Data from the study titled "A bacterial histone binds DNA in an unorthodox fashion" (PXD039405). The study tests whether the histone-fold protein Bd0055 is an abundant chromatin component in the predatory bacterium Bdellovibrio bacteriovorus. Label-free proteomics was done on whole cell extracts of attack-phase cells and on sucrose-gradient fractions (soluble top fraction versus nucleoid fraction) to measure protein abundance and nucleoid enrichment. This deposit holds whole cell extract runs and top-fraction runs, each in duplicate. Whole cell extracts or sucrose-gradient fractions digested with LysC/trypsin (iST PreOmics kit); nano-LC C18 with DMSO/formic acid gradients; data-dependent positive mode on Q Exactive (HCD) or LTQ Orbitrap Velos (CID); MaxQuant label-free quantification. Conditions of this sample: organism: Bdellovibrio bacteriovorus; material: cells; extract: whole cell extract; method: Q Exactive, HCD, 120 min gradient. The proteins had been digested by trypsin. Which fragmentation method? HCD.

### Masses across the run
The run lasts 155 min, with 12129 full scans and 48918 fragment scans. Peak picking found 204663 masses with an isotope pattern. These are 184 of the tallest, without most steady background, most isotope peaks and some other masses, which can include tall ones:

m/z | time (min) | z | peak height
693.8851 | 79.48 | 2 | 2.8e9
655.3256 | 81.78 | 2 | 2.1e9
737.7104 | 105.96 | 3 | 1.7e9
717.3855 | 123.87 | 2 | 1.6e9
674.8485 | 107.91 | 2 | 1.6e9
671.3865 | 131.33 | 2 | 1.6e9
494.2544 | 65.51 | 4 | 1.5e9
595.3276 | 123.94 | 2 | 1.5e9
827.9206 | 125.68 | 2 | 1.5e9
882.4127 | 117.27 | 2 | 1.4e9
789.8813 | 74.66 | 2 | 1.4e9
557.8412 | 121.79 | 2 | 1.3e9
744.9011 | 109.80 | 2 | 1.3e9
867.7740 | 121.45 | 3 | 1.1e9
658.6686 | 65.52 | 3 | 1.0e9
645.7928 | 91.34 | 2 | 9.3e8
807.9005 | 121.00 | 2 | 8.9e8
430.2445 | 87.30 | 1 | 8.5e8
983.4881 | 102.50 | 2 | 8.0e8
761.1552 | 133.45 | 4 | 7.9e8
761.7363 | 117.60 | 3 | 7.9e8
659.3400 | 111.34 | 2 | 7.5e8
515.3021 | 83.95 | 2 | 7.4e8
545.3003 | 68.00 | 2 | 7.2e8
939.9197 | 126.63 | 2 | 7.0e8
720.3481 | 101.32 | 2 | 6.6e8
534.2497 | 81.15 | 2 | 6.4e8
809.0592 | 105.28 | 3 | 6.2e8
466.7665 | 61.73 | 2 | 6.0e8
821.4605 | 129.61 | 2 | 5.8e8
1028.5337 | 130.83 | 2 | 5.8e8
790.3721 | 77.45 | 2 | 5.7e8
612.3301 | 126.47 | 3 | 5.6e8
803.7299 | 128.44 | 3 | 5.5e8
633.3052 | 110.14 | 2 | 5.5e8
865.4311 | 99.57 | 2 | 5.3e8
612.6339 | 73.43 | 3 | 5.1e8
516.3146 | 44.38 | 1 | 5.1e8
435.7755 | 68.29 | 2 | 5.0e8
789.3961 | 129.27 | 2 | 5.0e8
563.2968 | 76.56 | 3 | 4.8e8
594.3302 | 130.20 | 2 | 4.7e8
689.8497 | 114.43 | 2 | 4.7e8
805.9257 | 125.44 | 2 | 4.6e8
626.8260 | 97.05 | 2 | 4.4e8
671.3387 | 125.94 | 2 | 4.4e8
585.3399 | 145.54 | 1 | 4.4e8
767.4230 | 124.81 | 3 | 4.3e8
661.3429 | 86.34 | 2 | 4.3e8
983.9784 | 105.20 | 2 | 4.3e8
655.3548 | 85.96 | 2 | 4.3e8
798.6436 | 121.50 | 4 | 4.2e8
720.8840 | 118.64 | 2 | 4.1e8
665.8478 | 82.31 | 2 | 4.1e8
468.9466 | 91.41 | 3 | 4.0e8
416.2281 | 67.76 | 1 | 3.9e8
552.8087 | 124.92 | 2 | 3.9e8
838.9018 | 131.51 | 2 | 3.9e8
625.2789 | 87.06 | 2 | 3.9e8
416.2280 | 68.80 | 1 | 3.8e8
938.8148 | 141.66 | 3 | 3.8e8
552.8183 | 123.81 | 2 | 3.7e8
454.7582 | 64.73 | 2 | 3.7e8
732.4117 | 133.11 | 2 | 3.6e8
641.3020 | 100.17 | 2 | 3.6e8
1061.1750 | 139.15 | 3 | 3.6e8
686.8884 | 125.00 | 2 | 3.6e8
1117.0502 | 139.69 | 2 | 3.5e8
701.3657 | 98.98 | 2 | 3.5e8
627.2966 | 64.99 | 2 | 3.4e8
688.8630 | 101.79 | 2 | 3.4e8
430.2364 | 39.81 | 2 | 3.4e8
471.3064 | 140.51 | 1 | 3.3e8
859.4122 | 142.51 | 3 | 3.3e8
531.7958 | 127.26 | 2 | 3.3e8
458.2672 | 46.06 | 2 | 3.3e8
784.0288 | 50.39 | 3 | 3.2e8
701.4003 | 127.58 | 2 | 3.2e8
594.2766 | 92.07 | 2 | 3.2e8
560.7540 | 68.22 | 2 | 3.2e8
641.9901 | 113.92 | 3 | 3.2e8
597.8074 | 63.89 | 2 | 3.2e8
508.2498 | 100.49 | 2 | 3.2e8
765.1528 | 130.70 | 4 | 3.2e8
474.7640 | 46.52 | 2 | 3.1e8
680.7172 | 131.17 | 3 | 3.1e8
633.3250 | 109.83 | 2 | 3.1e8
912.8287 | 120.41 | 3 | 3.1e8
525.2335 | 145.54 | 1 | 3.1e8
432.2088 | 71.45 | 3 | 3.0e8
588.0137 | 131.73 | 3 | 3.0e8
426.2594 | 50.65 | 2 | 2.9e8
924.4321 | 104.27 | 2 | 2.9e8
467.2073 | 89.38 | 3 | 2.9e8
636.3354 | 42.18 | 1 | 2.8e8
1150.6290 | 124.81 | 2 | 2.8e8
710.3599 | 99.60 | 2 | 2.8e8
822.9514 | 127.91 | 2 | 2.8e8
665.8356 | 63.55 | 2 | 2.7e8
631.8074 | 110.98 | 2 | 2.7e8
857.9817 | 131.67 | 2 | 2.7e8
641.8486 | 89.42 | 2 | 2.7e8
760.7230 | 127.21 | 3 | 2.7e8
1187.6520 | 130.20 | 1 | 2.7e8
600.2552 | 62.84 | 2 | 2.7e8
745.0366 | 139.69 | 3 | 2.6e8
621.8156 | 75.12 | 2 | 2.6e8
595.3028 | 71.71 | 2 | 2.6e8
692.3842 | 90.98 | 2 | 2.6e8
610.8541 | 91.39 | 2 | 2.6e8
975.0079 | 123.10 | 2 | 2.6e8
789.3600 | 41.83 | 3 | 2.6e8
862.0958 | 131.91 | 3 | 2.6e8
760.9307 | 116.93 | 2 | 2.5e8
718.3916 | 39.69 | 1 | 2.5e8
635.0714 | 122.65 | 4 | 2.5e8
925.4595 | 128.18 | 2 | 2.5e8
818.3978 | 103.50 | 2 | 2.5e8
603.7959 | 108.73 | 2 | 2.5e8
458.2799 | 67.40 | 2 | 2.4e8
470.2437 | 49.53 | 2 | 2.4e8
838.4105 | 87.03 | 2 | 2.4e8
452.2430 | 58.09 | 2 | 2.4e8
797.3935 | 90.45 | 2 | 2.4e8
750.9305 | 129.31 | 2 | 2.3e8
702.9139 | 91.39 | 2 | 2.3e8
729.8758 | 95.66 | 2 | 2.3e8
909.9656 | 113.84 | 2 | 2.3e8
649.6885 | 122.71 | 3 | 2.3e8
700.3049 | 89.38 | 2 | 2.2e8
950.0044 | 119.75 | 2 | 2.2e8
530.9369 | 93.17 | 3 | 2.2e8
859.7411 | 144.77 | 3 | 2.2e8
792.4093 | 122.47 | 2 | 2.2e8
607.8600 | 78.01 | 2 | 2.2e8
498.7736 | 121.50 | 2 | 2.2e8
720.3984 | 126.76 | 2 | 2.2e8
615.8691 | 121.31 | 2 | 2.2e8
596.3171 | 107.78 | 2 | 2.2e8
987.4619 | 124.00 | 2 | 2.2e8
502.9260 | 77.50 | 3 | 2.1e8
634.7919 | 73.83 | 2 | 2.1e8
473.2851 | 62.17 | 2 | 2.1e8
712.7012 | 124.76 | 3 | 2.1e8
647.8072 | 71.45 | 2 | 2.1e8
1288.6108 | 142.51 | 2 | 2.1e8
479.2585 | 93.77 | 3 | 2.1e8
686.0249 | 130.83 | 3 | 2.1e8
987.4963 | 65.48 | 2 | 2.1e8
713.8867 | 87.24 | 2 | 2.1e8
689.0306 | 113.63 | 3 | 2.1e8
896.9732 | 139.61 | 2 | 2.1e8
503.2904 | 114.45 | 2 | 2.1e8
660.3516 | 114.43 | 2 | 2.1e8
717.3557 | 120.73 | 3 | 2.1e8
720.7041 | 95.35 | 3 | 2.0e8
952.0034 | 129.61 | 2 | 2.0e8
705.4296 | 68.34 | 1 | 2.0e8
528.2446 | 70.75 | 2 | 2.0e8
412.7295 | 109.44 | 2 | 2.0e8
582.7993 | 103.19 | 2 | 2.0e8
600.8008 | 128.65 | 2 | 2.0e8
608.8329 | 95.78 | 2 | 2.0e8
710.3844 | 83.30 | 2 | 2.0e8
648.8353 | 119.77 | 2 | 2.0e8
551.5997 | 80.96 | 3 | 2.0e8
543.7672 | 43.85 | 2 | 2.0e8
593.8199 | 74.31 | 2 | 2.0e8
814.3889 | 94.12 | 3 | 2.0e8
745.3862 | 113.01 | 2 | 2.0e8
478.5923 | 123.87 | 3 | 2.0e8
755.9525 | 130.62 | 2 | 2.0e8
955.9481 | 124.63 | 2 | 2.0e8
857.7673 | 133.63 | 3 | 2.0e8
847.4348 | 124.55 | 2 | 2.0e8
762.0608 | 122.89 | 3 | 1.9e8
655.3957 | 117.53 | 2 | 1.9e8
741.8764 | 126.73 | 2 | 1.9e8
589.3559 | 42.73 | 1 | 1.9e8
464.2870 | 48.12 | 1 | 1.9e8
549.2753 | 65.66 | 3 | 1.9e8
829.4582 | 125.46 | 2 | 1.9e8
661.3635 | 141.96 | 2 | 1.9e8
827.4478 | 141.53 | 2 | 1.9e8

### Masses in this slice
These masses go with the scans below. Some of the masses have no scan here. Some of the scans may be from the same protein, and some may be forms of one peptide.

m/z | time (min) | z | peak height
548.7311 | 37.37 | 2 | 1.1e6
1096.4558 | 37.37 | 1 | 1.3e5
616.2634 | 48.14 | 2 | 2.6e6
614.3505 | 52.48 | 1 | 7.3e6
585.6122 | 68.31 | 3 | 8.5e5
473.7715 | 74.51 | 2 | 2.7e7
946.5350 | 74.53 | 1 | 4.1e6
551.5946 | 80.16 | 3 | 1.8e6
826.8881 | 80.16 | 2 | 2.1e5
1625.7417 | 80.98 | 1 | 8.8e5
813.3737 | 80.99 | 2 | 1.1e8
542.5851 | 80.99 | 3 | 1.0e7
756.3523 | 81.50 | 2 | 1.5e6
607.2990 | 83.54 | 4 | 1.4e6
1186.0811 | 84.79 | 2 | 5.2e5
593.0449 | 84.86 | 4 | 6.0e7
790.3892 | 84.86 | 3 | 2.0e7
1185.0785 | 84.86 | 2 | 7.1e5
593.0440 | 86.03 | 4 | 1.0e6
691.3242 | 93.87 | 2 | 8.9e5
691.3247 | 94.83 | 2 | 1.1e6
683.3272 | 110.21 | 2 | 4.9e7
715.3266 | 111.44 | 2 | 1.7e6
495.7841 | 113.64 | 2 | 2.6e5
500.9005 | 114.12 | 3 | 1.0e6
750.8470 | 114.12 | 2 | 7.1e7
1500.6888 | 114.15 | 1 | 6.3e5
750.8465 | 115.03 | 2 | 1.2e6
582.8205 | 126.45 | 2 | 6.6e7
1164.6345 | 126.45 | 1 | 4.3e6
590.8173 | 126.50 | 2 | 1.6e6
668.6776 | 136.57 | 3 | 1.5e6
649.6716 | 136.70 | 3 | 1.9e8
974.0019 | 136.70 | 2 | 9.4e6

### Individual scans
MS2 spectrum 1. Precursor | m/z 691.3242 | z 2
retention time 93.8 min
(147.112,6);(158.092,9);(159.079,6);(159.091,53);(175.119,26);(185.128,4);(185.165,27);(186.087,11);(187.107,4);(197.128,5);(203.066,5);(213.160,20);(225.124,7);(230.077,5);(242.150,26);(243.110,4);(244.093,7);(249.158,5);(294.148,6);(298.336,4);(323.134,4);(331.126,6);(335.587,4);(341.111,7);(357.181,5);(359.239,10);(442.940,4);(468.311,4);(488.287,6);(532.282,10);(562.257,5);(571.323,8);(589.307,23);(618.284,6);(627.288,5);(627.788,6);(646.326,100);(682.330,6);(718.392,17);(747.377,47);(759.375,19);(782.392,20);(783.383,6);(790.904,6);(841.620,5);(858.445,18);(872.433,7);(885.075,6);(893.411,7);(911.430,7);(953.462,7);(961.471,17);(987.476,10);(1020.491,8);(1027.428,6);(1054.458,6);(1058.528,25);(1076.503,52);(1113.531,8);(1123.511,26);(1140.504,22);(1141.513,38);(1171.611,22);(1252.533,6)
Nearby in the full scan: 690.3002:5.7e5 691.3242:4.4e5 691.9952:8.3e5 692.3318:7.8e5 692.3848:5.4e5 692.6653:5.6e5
Candidate peptides:
  LQDNEFM(ox)EALR (high)
Marked peaks:
158.092: y1-NH3
175.119: y1
225.124: b2-NH3
242.150: b2
357.181: b3
359.239: y3
488.287: y4
571.323: y5-CH4SO
618.284: y5-NH3
682.330: parent-H2O 2+
718.392: y6-CH4SO
782.392: y6
893.411: y7-H2O
911.430: y7
961.471: y8-CH4SO
1076.503: y9-CH4SO
1140.504: y9

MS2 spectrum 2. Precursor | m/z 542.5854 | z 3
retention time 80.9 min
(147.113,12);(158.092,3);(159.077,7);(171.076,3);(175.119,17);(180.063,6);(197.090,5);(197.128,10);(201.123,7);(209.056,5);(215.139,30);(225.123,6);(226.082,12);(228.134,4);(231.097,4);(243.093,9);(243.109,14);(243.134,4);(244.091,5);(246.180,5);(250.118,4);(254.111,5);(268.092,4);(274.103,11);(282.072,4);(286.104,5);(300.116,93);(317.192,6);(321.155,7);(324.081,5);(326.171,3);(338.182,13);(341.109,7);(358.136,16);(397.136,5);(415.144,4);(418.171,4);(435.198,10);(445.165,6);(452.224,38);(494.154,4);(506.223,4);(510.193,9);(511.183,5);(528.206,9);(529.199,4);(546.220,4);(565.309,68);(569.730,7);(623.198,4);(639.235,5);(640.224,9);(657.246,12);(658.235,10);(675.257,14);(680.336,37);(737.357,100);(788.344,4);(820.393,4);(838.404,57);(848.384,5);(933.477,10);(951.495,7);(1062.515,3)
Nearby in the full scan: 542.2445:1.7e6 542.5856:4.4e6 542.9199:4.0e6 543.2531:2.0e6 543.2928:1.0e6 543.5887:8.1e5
Candidate peptides:
  NQDSTELTGDINYR (high)
Marked peaks:
158.092: y1-NH3
159.077: int(TG)
175.119: y1
197.128: int(LT-H2O)
215.139: int(LT)
225.123: int(EL-H2O)
226.082: b2-NH3
228.134: int(IN)
231.097: int(TE)
243.109: b2
243.134: int(EL)
244.091: int(QD)
274.103: int(TGD)
321.155: y2-NH3
338.182: y2
341.109: b3-NH3
358.136: b3
435.198: y3-NH3
445.165: b4
452.224: y3
506.223: int(DINY)
528.206: b5-H2O
546.220: b5
565.309: y4
657.246: b6-H2O
658.235: b6-NH3
675.257: b6
680.336: y5
737.357: y6
788.344: b7
820.393: y7-H2O
838.404: y7
933.477: y8-H2O
951.495: y8
1062.515: y9-H2O

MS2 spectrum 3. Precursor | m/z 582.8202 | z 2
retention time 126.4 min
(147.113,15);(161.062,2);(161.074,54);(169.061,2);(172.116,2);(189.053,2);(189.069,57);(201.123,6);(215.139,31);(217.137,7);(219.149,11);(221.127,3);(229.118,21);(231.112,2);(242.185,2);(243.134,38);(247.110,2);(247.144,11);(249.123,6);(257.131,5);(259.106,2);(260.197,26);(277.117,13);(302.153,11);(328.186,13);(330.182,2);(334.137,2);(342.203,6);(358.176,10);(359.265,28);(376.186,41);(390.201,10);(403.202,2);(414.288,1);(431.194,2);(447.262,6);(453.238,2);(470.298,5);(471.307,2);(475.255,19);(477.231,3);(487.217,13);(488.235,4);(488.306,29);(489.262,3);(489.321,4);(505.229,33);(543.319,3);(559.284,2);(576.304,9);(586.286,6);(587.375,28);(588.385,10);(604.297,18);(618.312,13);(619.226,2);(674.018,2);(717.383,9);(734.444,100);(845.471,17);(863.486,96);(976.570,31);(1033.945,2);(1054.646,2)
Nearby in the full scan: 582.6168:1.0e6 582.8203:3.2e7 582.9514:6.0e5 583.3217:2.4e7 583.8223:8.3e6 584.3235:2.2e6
Candidate peptides:
  GMIEFVEVLK (high)
Marked peaks:
147.113: y1
161.074: a2
189.069: b2
201.123: int(VE-CO)
215.139: int(IE-CO)
219.149: int(FV-CO)
229.118: int(VE)
242.185: y2-H2O
243.134: int(IE)
247.144: int(FV)
249.123: int(EF-CO)
259.106: int(EF-H2O)
260.197: y2
277.117: int(EF)
302.153: b3
328.186: int(VEV)
342.203: int(EVL)
358.176: int(EFV-H2O)
359.265: y3
376.186: int(EFV)
390.201: int(IEF)
403.202: a4
431.194: b4
470.298: y4-H2O
475.255: int(FVEV)
488.306: y4
505.229: int(EFVE)
587.375: y5
734.444: y6
845.471: y7-H2O
863.486: y7
976.570: y8

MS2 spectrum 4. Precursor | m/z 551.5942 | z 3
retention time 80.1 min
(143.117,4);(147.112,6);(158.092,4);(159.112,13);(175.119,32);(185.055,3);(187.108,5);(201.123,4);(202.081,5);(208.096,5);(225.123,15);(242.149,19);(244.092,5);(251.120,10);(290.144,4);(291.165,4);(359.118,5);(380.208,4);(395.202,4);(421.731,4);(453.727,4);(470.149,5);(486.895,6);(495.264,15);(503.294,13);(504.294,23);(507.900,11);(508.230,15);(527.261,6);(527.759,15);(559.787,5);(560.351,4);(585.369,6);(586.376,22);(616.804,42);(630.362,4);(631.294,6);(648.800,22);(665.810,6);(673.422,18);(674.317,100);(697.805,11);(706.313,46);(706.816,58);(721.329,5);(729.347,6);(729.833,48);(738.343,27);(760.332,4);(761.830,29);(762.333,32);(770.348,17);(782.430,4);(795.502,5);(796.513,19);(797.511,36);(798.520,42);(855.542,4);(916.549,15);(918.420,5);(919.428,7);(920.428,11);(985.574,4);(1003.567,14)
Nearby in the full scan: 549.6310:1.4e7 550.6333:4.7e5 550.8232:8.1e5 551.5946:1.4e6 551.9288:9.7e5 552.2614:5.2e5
Compared with scan 1, the neutral mass is about 271.13 Da heavier. Recurring here: that scan's b2 and y1. Shifted by that mass: scan 1's y3 to 630.362 (y5 here).
Candidate peptides:
  LQDNEFM(ox)EALRDR (high)
Marked peaks:
158.092: y1-NH3
175.119: y1
225.123: b2-NH3
242.149: b2
290.144: y2
359.118: int(DNE)
380.208: y6 2+
453.727: y7 2+
527.261: y8 2+
616.804: y10-CH4SO 2+
630.362: y5
648.800: y10 2+
674.317: y11-CH4SO 2+
697.805: y11-NH3 2+
706.313: y11 2+
706.816: y11 2+ isotope
738.343: y12-CH4SO 2+
761.830: y12-NH3 2+
762.333: y12-NH3 2+ isotope
770.348: y12 2+

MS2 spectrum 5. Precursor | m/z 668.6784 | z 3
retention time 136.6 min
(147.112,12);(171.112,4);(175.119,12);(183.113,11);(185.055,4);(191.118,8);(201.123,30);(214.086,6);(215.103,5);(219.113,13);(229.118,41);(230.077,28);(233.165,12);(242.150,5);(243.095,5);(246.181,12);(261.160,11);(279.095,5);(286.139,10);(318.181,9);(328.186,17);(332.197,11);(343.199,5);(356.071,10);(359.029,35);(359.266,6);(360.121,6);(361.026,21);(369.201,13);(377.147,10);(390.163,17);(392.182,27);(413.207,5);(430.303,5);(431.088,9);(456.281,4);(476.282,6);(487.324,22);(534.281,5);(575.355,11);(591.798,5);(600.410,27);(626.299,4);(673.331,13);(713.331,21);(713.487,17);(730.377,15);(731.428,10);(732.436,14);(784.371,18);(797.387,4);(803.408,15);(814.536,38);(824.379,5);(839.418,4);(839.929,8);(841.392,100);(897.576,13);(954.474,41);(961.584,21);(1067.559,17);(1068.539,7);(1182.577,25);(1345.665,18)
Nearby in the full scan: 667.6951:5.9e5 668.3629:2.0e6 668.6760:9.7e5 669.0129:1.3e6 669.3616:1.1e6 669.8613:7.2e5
Candidate peptides:
  LDVAFLYDLLGASQEH(cam)R (fairly high)
Marked peaks:
171.112: int(VA)
175.119: y1
191.118: int(AF-CO)
201.123: a2
215.103: int(DV)
219.113: int(AF)
229.118: b2
233.165: int(FL-CO)
242.150: int(LGA)
261.160: int(FL)
279.095: int(YD)
286.139: int(DVA)
318.181: int(VAF)
328.186: b3
332.197: int(AFL)
369.201: y2
392.182: int(LYD)
534.281: y9 2+
591.798: y10 2+
626.299: y4
673.331: y11 2+
713.331: y5
784.371: y6
803.408: y13 2+
841.392: y7
954.474: y8
1067.559: y9
1182.577: y10
1345.665: y11

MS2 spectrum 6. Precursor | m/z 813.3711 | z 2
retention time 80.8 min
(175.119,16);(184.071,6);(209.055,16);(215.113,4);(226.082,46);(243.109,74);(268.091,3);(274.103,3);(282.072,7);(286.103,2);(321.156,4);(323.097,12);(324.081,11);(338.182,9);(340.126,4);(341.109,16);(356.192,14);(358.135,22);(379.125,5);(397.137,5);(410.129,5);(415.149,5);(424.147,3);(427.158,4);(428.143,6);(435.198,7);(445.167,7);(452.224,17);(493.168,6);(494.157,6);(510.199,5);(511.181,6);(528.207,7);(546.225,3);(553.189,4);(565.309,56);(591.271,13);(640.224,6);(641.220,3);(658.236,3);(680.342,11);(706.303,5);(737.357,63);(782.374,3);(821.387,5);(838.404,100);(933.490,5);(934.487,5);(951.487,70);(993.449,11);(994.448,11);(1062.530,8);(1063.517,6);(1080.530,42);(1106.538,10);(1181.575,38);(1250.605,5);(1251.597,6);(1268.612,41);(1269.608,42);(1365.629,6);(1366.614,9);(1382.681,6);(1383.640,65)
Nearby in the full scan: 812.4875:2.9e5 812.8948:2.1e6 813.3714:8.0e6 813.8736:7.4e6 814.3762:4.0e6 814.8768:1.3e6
The same neutral mass as scan 2, at another charge and at about the same time. Recurring here: that scan's y1, y2, y3, y4, y5, y6, y7 and y8.
Candidate peptides:
  NQDSTELTGDINYR (high)
Marked peaks:
175.119: y1
215.113: a2
226.082: b2-NH3
243.109: b2
274.103: int(TGD)
321.156: y2-NH3
338.182: y2
340.126: b3-H2O
341.109: b3-NH3
358.135: b3
427.158: b4-H2O
428.143: b4-NH3
435.198: y3-NH3
445.167: b4
452.224: y3
528.207: b5-H2O
565.309: y4
658.236: b6-NH3
680.342: y5
737.357: y6
838.404: y7
951.487: y8
1062.530: y9-H2O
1080.530: y9
1181.575: y10
1250.605: y11-H2O
1251.597: y11-H2O isotope
1268.612: y11
1269.608: y11 isotope
1365.629: y12-H2O
1366.614: y12-NH3
1383.640: y12

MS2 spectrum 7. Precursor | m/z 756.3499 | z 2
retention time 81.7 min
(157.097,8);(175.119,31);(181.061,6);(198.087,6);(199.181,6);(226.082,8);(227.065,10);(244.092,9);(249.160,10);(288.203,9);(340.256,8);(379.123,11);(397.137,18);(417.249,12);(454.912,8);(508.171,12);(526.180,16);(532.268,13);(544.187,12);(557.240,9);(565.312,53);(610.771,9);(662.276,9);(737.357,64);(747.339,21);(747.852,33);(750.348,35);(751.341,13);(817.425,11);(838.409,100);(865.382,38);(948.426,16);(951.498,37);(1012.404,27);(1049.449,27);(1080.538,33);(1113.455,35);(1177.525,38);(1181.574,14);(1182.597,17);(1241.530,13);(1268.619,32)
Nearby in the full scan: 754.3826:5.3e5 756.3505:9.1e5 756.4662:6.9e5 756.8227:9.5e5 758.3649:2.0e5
Compared with scan 6, this peptide measures about 114.04 Da lighter. The peaks in common include that scan's y1, y4, y6, y7, y8, y9, y10 and y11. Moved by the same mass: scan 6's b3 to 244.092 (b2 here).
Candidate peptides:
  QDSTELTGDINYR (high)
Marked peaks:
175.119: y1
226.082: b2-H2O
227.065: b2-NH3
244.092: b2
544.187: b5-NH3
565.312: y4
737.357: y6
747.339: parent-H2O 2+
747.852: parent-NH3 2+
838.409: y7
951.498: y8
1080.538: y9
1181.574: y10
1268.619: y11

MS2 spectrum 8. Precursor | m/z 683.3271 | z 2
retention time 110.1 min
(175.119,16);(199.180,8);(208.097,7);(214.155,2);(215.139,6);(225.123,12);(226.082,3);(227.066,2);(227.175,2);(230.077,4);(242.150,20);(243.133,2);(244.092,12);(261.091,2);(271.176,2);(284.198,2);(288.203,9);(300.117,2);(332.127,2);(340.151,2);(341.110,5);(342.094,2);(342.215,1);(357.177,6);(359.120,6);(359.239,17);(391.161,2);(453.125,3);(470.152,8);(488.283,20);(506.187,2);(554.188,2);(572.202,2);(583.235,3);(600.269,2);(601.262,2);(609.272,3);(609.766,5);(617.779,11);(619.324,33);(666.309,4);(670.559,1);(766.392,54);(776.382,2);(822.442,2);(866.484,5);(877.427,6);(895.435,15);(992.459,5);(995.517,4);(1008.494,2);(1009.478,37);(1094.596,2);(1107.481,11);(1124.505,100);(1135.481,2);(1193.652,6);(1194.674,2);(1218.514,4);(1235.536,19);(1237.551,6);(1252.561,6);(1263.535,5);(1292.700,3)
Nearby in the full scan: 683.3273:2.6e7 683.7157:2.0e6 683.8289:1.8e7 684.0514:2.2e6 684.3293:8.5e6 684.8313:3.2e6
Relative to scan 1, this peptide measures about 15.99 Da lighter. Recurring here: that scan's b2, b3, y1, y3 and y4. Moved by the same mass: that scan's y6 to 766.392, y7 to 895.435, y9 to 1124.505.
Candidate peptides:
  LQDNEFMEALR (high)
Marked peaks:
175.119: y1
214.155: a2
225.123: b2-NH3
230.077: int(DN)
242.150: b2
244.092: int(QD)
261.091: int(ME)
271.176: y2-NH3
288.203: y2
332.127: int(MEA)
340.151: b3-NH3
341.110: int(DNE-H2O)
342.215: y3-NH3
357.177: b3
359.120: int(DNE)
359.239: y3
391.161: int(NEF)
488.283: y4
506.187: int(DNEF)
583.235: b5-NH3
600.269: b5
617.779: y10-H2O 2+
619.324: y5
766.392: y6
877.427: y7-H2O
895.435: y7
992.459: y8-NH3
1009.478: y8
1107.481: y9-NH3
1124.505: y9
1235.536: y10-NH3
1252.561: y10

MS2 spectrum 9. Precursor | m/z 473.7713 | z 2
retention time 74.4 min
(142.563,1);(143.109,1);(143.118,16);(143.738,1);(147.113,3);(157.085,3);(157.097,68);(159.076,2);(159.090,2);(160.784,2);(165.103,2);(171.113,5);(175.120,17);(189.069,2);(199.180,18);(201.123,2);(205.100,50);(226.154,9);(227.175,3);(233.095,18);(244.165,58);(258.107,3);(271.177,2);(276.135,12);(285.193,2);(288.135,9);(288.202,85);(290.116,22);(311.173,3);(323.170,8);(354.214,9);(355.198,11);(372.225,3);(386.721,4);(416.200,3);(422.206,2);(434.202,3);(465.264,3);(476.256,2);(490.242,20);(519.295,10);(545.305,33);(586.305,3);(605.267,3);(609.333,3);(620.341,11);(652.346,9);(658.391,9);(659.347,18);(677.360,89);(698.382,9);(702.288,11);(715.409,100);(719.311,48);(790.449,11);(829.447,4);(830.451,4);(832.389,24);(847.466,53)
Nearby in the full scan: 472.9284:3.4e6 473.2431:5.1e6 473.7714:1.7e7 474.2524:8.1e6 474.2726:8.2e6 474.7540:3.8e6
Candidate peptides:
  VGIGTFQPK (high)
Marked peaks:
147.113: y1
157.097: b2
226.154: y2-H2O
244.165: y2
354.214: y3-H2O
355.198: y3-NH3
372.225: y3
386.721: y7-H2O 2+
434.202: int(GTFQ)
465.264: parent-NH3 2+
519.295: y4
620.341: y5
659.347: y6-H2O
677.360: y6
790.449: y7
829.447: y8-H2O
830.451: y8-NH3
847.466: y8
Apparently also in the isolation window: TMGIAADIR, charge 2, m/z 474.25; its peaks: y1 175.120, b2 233.095, y2 288.202, b3 290.116, y5 545.305, y6 658.391, y7 715.409

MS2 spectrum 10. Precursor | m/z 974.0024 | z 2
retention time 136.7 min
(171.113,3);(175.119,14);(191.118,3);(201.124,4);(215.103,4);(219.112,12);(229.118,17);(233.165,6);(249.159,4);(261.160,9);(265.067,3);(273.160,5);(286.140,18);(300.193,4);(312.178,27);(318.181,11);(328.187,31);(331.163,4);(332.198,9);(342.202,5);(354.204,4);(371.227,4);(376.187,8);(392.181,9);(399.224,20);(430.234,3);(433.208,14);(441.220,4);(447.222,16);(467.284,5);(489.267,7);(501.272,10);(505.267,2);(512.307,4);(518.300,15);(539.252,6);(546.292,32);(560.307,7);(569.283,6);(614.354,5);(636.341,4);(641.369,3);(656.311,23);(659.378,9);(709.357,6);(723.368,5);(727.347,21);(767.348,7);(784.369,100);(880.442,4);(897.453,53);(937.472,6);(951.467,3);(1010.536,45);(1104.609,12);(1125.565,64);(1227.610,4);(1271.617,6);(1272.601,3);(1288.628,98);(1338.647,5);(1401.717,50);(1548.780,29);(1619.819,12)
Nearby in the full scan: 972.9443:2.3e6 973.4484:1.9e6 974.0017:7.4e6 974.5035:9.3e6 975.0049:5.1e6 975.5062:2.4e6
Compared with scan 5, the neutral mass is about 57.02 Da lighter. Recurring here: scan 5's b2, b3 and y1. Shifted by that mass: scan 5's y2 to 312.178, y4 to 569.283, y5 to 656.311, y6 to 727.347, y7 to 784.369.
Candidate peptides:
  LDVAFLYDLLGASQEHR (high)
Marked peaks:
171.113: int(VA)
175.119: y1
191.118: int(AF-CO)
201.124: a2
215.103: int(DV)
219.112: int(AF)
229.118: b2
233.165: int(FL-CO)
261.160: int(FL)
286.140: int(DVA)
300.193: a3
312.178: y2
318.181: int(VAF)
328.187: b3
332.198: int(AFL)
342.202: int(DLL)
371.227: a4
392.181: int(LYD)
399.224: b4
433.208: int(DVAF)
441.220: y3
505.267: int(LYDL)
518.300: a5
539.252: int(FLYD)
546.292: b5
569.283: y4
641.369: b6-H2O
656.311: y5
659.378: b6
727.347: y6
767.348: y7-NH3
784.369: y7
897.453: y8
937.472: b8
1010.536: y9
1125.565: y10
1288.628: y11
1401.717: y12
1548.780: y13
1619.819: y14

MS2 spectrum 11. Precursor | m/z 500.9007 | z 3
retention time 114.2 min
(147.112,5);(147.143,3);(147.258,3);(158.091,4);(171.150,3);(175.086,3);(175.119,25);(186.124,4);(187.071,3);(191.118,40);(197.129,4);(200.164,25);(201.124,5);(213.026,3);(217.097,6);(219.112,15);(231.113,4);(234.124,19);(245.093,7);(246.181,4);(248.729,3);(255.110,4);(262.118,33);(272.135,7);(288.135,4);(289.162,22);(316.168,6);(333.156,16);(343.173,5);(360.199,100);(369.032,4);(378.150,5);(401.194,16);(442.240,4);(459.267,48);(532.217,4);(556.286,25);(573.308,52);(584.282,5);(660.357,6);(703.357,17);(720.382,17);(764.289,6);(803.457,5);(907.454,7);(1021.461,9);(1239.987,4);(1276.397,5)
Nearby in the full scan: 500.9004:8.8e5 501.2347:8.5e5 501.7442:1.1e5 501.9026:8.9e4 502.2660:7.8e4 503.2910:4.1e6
Candidate peptides:
  AFNFDGEFNVANR (high)
Marked peaks:
158.091: y1-NH3
175.119: y1
187.071: int(GE)
191.118: a2
219.112: b2
234.124: int(FN-CO)
262.118: int(FN)
272.135: y2-NH3
289.162: y2
333.156: b3
343.173: y3-NH3
360.199: y3
442.240: y4-NH3
459.267: y4
556.286: y5-NH3
573.308: y5
703.357: y6-NH3
720.382: y6
764.289: b7-NH3
1021.461: y9

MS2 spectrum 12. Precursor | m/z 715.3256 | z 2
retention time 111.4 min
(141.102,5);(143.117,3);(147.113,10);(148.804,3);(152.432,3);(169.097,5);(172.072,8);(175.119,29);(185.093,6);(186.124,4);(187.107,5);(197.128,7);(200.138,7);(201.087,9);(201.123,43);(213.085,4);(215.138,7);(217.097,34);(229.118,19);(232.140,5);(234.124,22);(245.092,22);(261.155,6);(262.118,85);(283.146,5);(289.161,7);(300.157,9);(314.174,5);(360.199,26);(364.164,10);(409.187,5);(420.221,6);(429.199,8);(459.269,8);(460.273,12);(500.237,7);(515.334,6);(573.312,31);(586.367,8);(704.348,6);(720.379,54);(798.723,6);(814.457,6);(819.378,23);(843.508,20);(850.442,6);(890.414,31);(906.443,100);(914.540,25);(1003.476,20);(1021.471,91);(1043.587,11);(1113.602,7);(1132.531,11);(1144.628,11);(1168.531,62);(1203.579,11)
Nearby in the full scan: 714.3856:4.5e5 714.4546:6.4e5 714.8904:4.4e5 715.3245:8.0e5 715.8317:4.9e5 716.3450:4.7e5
Relative to scan 11, this peptide measures about 71.04 Da lighter. Shared peaks include scan 11's y1, y2, y3, y4, y5, y6 and y9. Shifted by that mass: that scan's b3 to 262.118 (b2 here).
Candidate peptides:
  FNFDGEFNVANR (high)
Marked peaks:
175.119: y1
234.124: a2
245.092: b2-NH3
262.118: b2
289.161: y2
360.199: y3
409.187: b3
459.269: y4
573.312: y5
720.379: y6
906.443: y8
1021.471: y9
1168.531: y10

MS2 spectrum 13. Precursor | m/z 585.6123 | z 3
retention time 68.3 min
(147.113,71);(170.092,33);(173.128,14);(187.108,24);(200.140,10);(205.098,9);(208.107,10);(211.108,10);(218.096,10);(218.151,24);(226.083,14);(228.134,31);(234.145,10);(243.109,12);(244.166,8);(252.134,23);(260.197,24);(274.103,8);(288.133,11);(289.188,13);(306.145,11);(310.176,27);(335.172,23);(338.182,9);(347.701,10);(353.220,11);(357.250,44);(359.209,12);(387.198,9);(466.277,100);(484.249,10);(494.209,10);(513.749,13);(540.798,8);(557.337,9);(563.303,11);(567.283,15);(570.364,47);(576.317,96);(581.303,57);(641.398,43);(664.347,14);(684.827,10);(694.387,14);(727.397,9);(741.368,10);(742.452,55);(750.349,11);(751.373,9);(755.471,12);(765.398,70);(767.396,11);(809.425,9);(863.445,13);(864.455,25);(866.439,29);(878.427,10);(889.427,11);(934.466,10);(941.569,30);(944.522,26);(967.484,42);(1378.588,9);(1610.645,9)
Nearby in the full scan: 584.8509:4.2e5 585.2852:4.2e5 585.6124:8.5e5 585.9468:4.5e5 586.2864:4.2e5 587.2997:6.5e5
Against scan 2, this peptide measures about 129.08 Da heavier. Shared peaks include that scan's b2. Moved by the same mass: scan 2's y3 to 581.303 (y4 here), y4 to 694.387 (y5 here), y5 to 809.425 (y6 here), y6 to 866.439 (y7 here), y7 to 967.484 (y8 here).
Candidate peptides:
  NQDSTELTGDIN(deam)YRK (high)
Marked peaks:
147.113: y1
226.083: b2-NH3
243.109: b2
274.103: int(TGD)
347.701: y5 2+
466.277: y3
484.249: y8 2+
540.798: y9 2+
581.303: y4
694.387: y5
809.425: y6
866.439: y7
967.484: y8

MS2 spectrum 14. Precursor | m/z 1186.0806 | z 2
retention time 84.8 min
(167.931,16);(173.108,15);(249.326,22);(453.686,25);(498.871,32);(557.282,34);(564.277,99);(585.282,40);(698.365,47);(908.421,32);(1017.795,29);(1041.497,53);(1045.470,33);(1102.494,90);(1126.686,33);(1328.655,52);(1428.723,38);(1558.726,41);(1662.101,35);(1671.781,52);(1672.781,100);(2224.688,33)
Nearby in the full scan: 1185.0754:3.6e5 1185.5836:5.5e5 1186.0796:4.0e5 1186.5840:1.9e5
Candidate peptides:
  FAQTHIDEVIIGHTNEPEYR picked at isotope +2 (fairly high)
Marked peaks:
557.282: a5
564.277: y4
585.282: b5
698.365: b6
908.421: y7
1041.497: b9
1045.470: y8
1102.494: y9
1328.655: y11
1671.781: y14
1672.781: y14 isotope

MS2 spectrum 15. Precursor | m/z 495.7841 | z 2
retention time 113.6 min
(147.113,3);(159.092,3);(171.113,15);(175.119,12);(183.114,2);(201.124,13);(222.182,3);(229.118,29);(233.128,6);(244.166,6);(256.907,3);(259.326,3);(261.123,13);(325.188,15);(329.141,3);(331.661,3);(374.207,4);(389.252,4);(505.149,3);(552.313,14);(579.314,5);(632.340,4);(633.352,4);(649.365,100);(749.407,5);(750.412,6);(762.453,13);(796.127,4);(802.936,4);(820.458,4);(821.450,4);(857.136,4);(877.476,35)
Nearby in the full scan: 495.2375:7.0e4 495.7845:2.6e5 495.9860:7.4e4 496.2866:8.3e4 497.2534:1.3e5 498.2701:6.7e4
Candidate peptides:
  IDIPYITR (high)
Marked peaks:
175.119: y1
201.124: a2
229.118: b2
233.128: int(PY-CO)
261.123: int(PY)
325.188: y5 2+
374.207: int(IPY)
389.252: y3
552.313: y4
632.340: y5-NH3
649.365: y5
762.453: y6
877.476: y7

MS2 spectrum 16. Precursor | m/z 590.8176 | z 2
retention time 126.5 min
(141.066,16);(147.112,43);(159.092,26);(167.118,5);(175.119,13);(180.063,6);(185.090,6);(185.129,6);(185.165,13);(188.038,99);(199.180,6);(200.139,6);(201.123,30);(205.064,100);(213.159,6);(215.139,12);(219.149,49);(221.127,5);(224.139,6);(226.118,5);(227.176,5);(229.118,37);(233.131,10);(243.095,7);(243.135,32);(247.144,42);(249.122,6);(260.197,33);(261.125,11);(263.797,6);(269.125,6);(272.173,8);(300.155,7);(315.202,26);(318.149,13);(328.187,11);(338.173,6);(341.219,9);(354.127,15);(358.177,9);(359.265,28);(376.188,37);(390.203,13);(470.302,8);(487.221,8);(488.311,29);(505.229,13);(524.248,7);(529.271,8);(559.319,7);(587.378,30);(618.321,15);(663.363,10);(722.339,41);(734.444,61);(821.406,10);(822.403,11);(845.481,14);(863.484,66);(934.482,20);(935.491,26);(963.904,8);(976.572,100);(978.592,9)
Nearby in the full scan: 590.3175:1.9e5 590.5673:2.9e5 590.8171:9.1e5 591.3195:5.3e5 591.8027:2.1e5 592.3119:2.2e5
Relative to scan 3, this peptide measures about 15.99 Da heavier. Recurring here: that scan's y1, y2, y3, y4, y5, y6, y7 and y8. Moved by the same mass: that scan's b2 to 205.064, b3 to 318.149.
Candidate peptides:
  GM(ox)IEFVEVLK (high)
Marked peaks:
141.066: b2-CH4SO
147.112: y1
205.064: b2
260.197: y2
318.149: b3
328.187: int(VEV)
358.177: int(EFV-H2O)
359.265: y3
376.188: int(EFV)
390.203: int(IEF)
470.302: y4-H2O
488.311: y4
505.229: int(EFVE)
587.378: y5
734.444: y6
845.481: y7-H2O
863.484: y7
976.572: y8

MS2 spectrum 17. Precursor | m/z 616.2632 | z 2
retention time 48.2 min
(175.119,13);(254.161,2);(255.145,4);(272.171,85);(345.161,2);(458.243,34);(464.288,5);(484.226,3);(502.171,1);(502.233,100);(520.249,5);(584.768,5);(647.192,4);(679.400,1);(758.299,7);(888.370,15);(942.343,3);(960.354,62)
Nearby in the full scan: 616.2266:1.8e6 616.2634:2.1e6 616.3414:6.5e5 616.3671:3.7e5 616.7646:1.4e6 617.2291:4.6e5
Candidate peptides: none found

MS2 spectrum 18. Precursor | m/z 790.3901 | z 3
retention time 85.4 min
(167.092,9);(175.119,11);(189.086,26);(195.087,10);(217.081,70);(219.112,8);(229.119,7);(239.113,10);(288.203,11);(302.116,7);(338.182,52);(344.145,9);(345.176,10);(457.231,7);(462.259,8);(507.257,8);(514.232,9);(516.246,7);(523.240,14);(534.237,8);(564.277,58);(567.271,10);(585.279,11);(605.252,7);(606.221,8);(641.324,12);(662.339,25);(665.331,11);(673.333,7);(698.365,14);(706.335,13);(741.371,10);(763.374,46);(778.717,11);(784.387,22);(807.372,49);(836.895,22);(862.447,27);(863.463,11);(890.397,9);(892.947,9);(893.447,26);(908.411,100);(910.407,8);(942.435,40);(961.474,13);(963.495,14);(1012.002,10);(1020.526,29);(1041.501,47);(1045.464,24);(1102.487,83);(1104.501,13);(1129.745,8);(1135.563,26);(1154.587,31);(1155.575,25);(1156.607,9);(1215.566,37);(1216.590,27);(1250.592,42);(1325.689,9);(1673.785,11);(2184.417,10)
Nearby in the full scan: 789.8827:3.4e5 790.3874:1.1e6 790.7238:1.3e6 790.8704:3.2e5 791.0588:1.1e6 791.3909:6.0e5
Candidate peptides:
  FAQTHIDEVIIGHTNEPEYR (high)
Marked peaks:
167.092: int(GH-CO)
175.119: y1
195.087: int(GH)
219.112: b2
229.119: int(ID)
239.113: int(TH)
338.182: y2
344.145: int(DEV)
457.231: int(IDEV)
514.232: y8-H2O 2+
523.240: y8 2+
564.277: y4
567.271: b5-H2O
585.279: b5
698.365: b6
741.371: y19 3+
784.387: parent-H2O 3+
807.372: y6
890.397: y7-H2O
892.947: y15 2+
908.411: y7
942.435: b8
961.474: y16 2+
1012.002: y17 2+
1041.501: b9
1045.464: y8
1102.487: y9
1154.587: b10
1215.566: y10

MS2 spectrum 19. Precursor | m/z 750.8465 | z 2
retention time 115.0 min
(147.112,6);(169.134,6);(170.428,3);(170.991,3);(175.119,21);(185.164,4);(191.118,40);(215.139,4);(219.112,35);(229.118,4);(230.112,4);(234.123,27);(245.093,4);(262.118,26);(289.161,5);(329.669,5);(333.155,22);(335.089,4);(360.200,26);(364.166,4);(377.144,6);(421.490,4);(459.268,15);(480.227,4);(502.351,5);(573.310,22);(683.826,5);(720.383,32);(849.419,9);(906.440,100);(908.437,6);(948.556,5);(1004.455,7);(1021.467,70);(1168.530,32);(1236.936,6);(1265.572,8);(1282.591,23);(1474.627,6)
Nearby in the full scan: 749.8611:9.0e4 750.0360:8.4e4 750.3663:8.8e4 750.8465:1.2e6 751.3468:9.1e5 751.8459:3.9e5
Same neutral mass as scan 11, in a different charge state. Recurring here: that scan's b3, y1, y2, y3, y4, y5, y6 and y9.
Candidate peptides:
  AFNFDGEFNVANR (high)
Marked peaks:
175.119: y1
191.118: a2
219.112: b2
234.123: int(FN-CO)
262.118: int(FN)
289.161: y2
333.155: b3
360.200: y3
377.144: int(NFD)
459.268: y4
480.227: b4
573.310: y5
720.383: y6
849.419: y7
906.440: y8
1021.467: y9
1168.530: y10
1282.591: y11

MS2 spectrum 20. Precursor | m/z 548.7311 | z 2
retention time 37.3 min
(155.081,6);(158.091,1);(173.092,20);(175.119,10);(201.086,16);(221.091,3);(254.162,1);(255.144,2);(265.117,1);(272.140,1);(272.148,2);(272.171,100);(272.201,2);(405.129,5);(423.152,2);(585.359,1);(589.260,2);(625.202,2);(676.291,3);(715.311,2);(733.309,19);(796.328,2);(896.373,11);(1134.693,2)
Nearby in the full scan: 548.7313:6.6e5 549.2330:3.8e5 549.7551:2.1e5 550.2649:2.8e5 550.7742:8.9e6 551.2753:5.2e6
Candidate peptides:
  AEYGSDSDPR (high)
Marked peaks:
158.091: y1-NH3
173.092: a2
175.119: y1
201.086: b2
221.091: int(YG)
254.162: y2-H2O
255.144: y2-NH3
272.171: y2
423.152: int(YGSD)
589.260: y5
676.291: y6
733.309: y7
896.373: y8

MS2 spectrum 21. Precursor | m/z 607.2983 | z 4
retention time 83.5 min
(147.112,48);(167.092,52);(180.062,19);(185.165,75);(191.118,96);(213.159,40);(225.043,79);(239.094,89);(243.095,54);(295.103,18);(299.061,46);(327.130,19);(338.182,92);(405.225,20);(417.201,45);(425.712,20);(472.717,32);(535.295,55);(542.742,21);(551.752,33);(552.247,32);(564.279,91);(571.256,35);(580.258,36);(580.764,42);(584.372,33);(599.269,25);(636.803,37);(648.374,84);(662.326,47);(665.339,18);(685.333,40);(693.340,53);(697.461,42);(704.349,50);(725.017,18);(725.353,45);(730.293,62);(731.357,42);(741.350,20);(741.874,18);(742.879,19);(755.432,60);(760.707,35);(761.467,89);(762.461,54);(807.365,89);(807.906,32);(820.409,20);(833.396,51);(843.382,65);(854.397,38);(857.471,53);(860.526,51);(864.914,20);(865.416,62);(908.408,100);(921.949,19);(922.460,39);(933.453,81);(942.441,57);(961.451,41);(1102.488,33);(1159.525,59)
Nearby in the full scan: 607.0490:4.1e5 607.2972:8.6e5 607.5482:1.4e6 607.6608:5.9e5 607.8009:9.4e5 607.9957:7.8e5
Against scan 18, the neutral mass is about 57.02 Da heavier. The peaks in common include that scan's b8, y2, y4, y6 and y7. Shifted by that mass, divided by the ion's charge: that scan's y8 to 1102.488, y8 2+ to 551.752, y9 to 1159.525.
Candidate peptides:
  FAQTHIDEVIIGH(cam)TNEPEYR (fairly high)
Marked peaks:
191.118: a2
338.182: y2
542.742: y8-H2O 2+
551.752: y8 2+
564.279: y4
571.256: y9-H2O 2+
580.258: y9 2+
580.764: y9 2+ isotope
636.803: y10 2+
693.340: y11 2+
742.879: y12 2+
807.365: y6
864.914: y14 2+
908.408: y7
942.441: b8
1102.488: y8
1159.525: y9

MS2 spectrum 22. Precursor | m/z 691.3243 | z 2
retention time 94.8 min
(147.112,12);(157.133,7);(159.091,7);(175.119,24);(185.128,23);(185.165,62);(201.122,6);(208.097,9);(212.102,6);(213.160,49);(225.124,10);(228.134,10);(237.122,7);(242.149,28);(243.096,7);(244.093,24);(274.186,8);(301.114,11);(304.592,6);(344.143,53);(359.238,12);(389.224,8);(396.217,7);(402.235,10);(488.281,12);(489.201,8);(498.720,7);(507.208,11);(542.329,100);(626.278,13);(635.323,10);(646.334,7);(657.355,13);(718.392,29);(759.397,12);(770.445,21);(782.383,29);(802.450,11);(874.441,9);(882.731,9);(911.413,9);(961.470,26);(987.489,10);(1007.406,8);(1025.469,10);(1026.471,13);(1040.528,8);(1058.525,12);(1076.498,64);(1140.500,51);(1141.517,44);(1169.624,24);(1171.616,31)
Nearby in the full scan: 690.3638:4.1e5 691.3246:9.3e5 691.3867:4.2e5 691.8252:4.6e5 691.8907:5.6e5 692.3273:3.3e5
Same precursor as scan 1. Shared peaks include scan 1's b2, y1, y3, y4, y6 and y9.
Candidate peptides:
  LQDNEFM(ox)EALR (high)
Marked peaks:
175.119: y1
225.124: b2-NH3
242.149: b2
359.238: y3
488.281: y4
782.383: y6
961.470: y8-CH4SO
1025.469: y8
1076.498: y9-CH4SO
1140.500: y9

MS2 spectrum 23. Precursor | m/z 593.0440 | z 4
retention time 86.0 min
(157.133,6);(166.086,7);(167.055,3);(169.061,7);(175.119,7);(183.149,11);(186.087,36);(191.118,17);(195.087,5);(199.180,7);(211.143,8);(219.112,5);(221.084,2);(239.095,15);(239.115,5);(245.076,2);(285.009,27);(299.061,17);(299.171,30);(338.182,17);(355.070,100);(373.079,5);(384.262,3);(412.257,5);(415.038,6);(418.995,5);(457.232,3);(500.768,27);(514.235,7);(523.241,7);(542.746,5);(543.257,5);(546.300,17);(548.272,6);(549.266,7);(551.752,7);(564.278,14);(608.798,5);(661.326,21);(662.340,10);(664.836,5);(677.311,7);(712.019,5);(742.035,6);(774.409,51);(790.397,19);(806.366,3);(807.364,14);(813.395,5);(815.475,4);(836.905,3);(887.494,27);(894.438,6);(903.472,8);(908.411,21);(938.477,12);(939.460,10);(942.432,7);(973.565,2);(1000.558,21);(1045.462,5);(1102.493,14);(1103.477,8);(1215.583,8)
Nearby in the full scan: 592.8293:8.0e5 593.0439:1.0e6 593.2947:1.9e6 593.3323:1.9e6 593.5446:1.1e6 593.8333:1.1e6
The same neutral mass as scan 18, in a different charge state. Recurring here: that scan's y2, y4, y6, y7, y8, y8 2+, y9 and y10.
Candidate peptides:
  FAQTHIDEVIIGHTNEPEYR (high)
Marked peaks:
175.119: y1
191.118: a2
219.112: b2
338.182: y2
457.232: int(IDEV)
514.235: y8-H2O 2+
523.241: y8 2+
542.746: y9-H2O 2+
551.752: y9 2+
564.278: y4
664.836: y11 2+
807.364: y6
813.395: b7
894.438: b16-H2O 2+
908.411: y7
942.432: b8
1045.462: y8
1102.493: y9
1215.583: y10
Apparently also in the isolation window: GQLILDGGSGIR, charge 2, m/z 593.33; its peaks: b2 186.087, b3 299.171, b4 412.257, y6 546.300, y7 661.326, y8 774.409, y9 887.494

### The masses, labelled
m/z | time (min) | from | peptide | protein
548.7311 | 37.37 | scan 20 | AEYGSDSDPR | prkA
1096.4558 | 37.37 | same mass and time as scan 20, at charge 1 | AEYGSDSDPR | prkA
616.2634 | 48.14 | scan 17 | no label | -
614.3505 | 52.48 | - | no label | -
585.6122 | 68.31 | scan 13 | NQDSTELTGDIN(deam)YRK | prkA
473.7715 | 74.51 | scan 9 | VGIGTFQPK | prkA
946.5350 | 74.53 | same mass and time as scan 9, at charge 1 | VGIGTFQPK | prkA
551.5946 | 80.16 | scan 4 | LQDNEFM(ox)EALRDR | prkA
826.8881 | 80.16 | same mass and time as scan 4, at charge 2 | LQDNEFM(ox)EALRDR | prkA
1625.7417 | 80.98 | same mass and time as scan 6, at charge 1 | NQDSTELTGDINYR | prkA
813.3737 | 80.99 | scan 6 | NQDSTELTGDINYR | prkA
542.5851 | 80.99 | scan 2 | NQDSTELTGDINYR | prkA
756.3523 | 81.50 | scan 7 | QDSTELTGDINYR | prkA
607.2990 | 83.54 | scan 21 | FAQTHIDEVIIGH(cam)TNEPEYR | prkA
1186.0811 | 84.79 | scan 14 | FAQTHIDEVIIGHTNEPEYR picked at isotope +2 | prkA
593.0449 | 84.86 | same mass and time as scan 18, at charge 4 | FAQTHIDEVIIGHTNEPEYR | prkA
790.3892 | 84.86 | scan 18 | FAQTHIDEVIIGHTNEPEYR | prkA
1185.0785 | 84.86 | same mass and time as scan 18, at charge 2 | FAQTHIDEVIIGHTNEPEYR | prkA
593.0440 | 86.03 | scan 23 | FAQTHIDEVIIGHTNEPEYR | prkA
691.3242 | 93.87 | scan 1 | LQDNEFM(ox)EALR | prkA
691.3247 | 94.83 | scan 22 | LQDNEFM(ox)EALR | prkA
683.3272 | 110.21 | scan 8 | LQDNEFMEALR | prkA
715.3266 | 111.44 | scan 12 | FNFDGEFNVANR | prkA
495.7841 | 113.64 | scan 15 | IDIPYITR | prkA
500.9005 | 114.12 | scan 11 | AFNFDGEFNVANR | prkA
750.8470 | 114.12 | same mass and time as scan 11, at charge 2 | AFNFDGEFNVANR | prkA
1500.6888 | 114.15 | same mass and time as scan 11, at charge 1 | AFNFDGEFNVANR | prkA
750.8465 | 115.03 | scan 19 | AFNFDGEFNVANR | prkA
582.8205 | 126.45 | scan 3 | GMIEFVEVLK | prkA
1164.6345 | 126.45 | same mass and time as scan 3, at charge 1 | GMIEFVEVLK | prkA
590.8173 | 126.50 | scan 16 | GM(ox)IEFVEVLK | prkA
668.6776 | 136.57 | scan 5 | LDVAFLYDLLGASQEH(cam)R | prkA
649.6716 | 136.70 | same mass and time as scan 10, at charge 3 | LDVAFLYDLLGASQEHR | prkA
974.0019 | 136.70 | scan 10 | LDVAFLYDLLGASQEHR | prkA

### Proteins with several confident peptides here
- Scans 1, 2, 3, 4, 5, 6, 7, 8, 9, 10, 11, 12, 13, 14, 15, 16, 18, 19, 20, 21, 22 and 23: 13 peptides of Serine protein kinase (prkA, Q6MR70). These scans cover residues 248-256, 260-274, 276-325, 331-350, 352-364 and 368-375 of its 691 residues.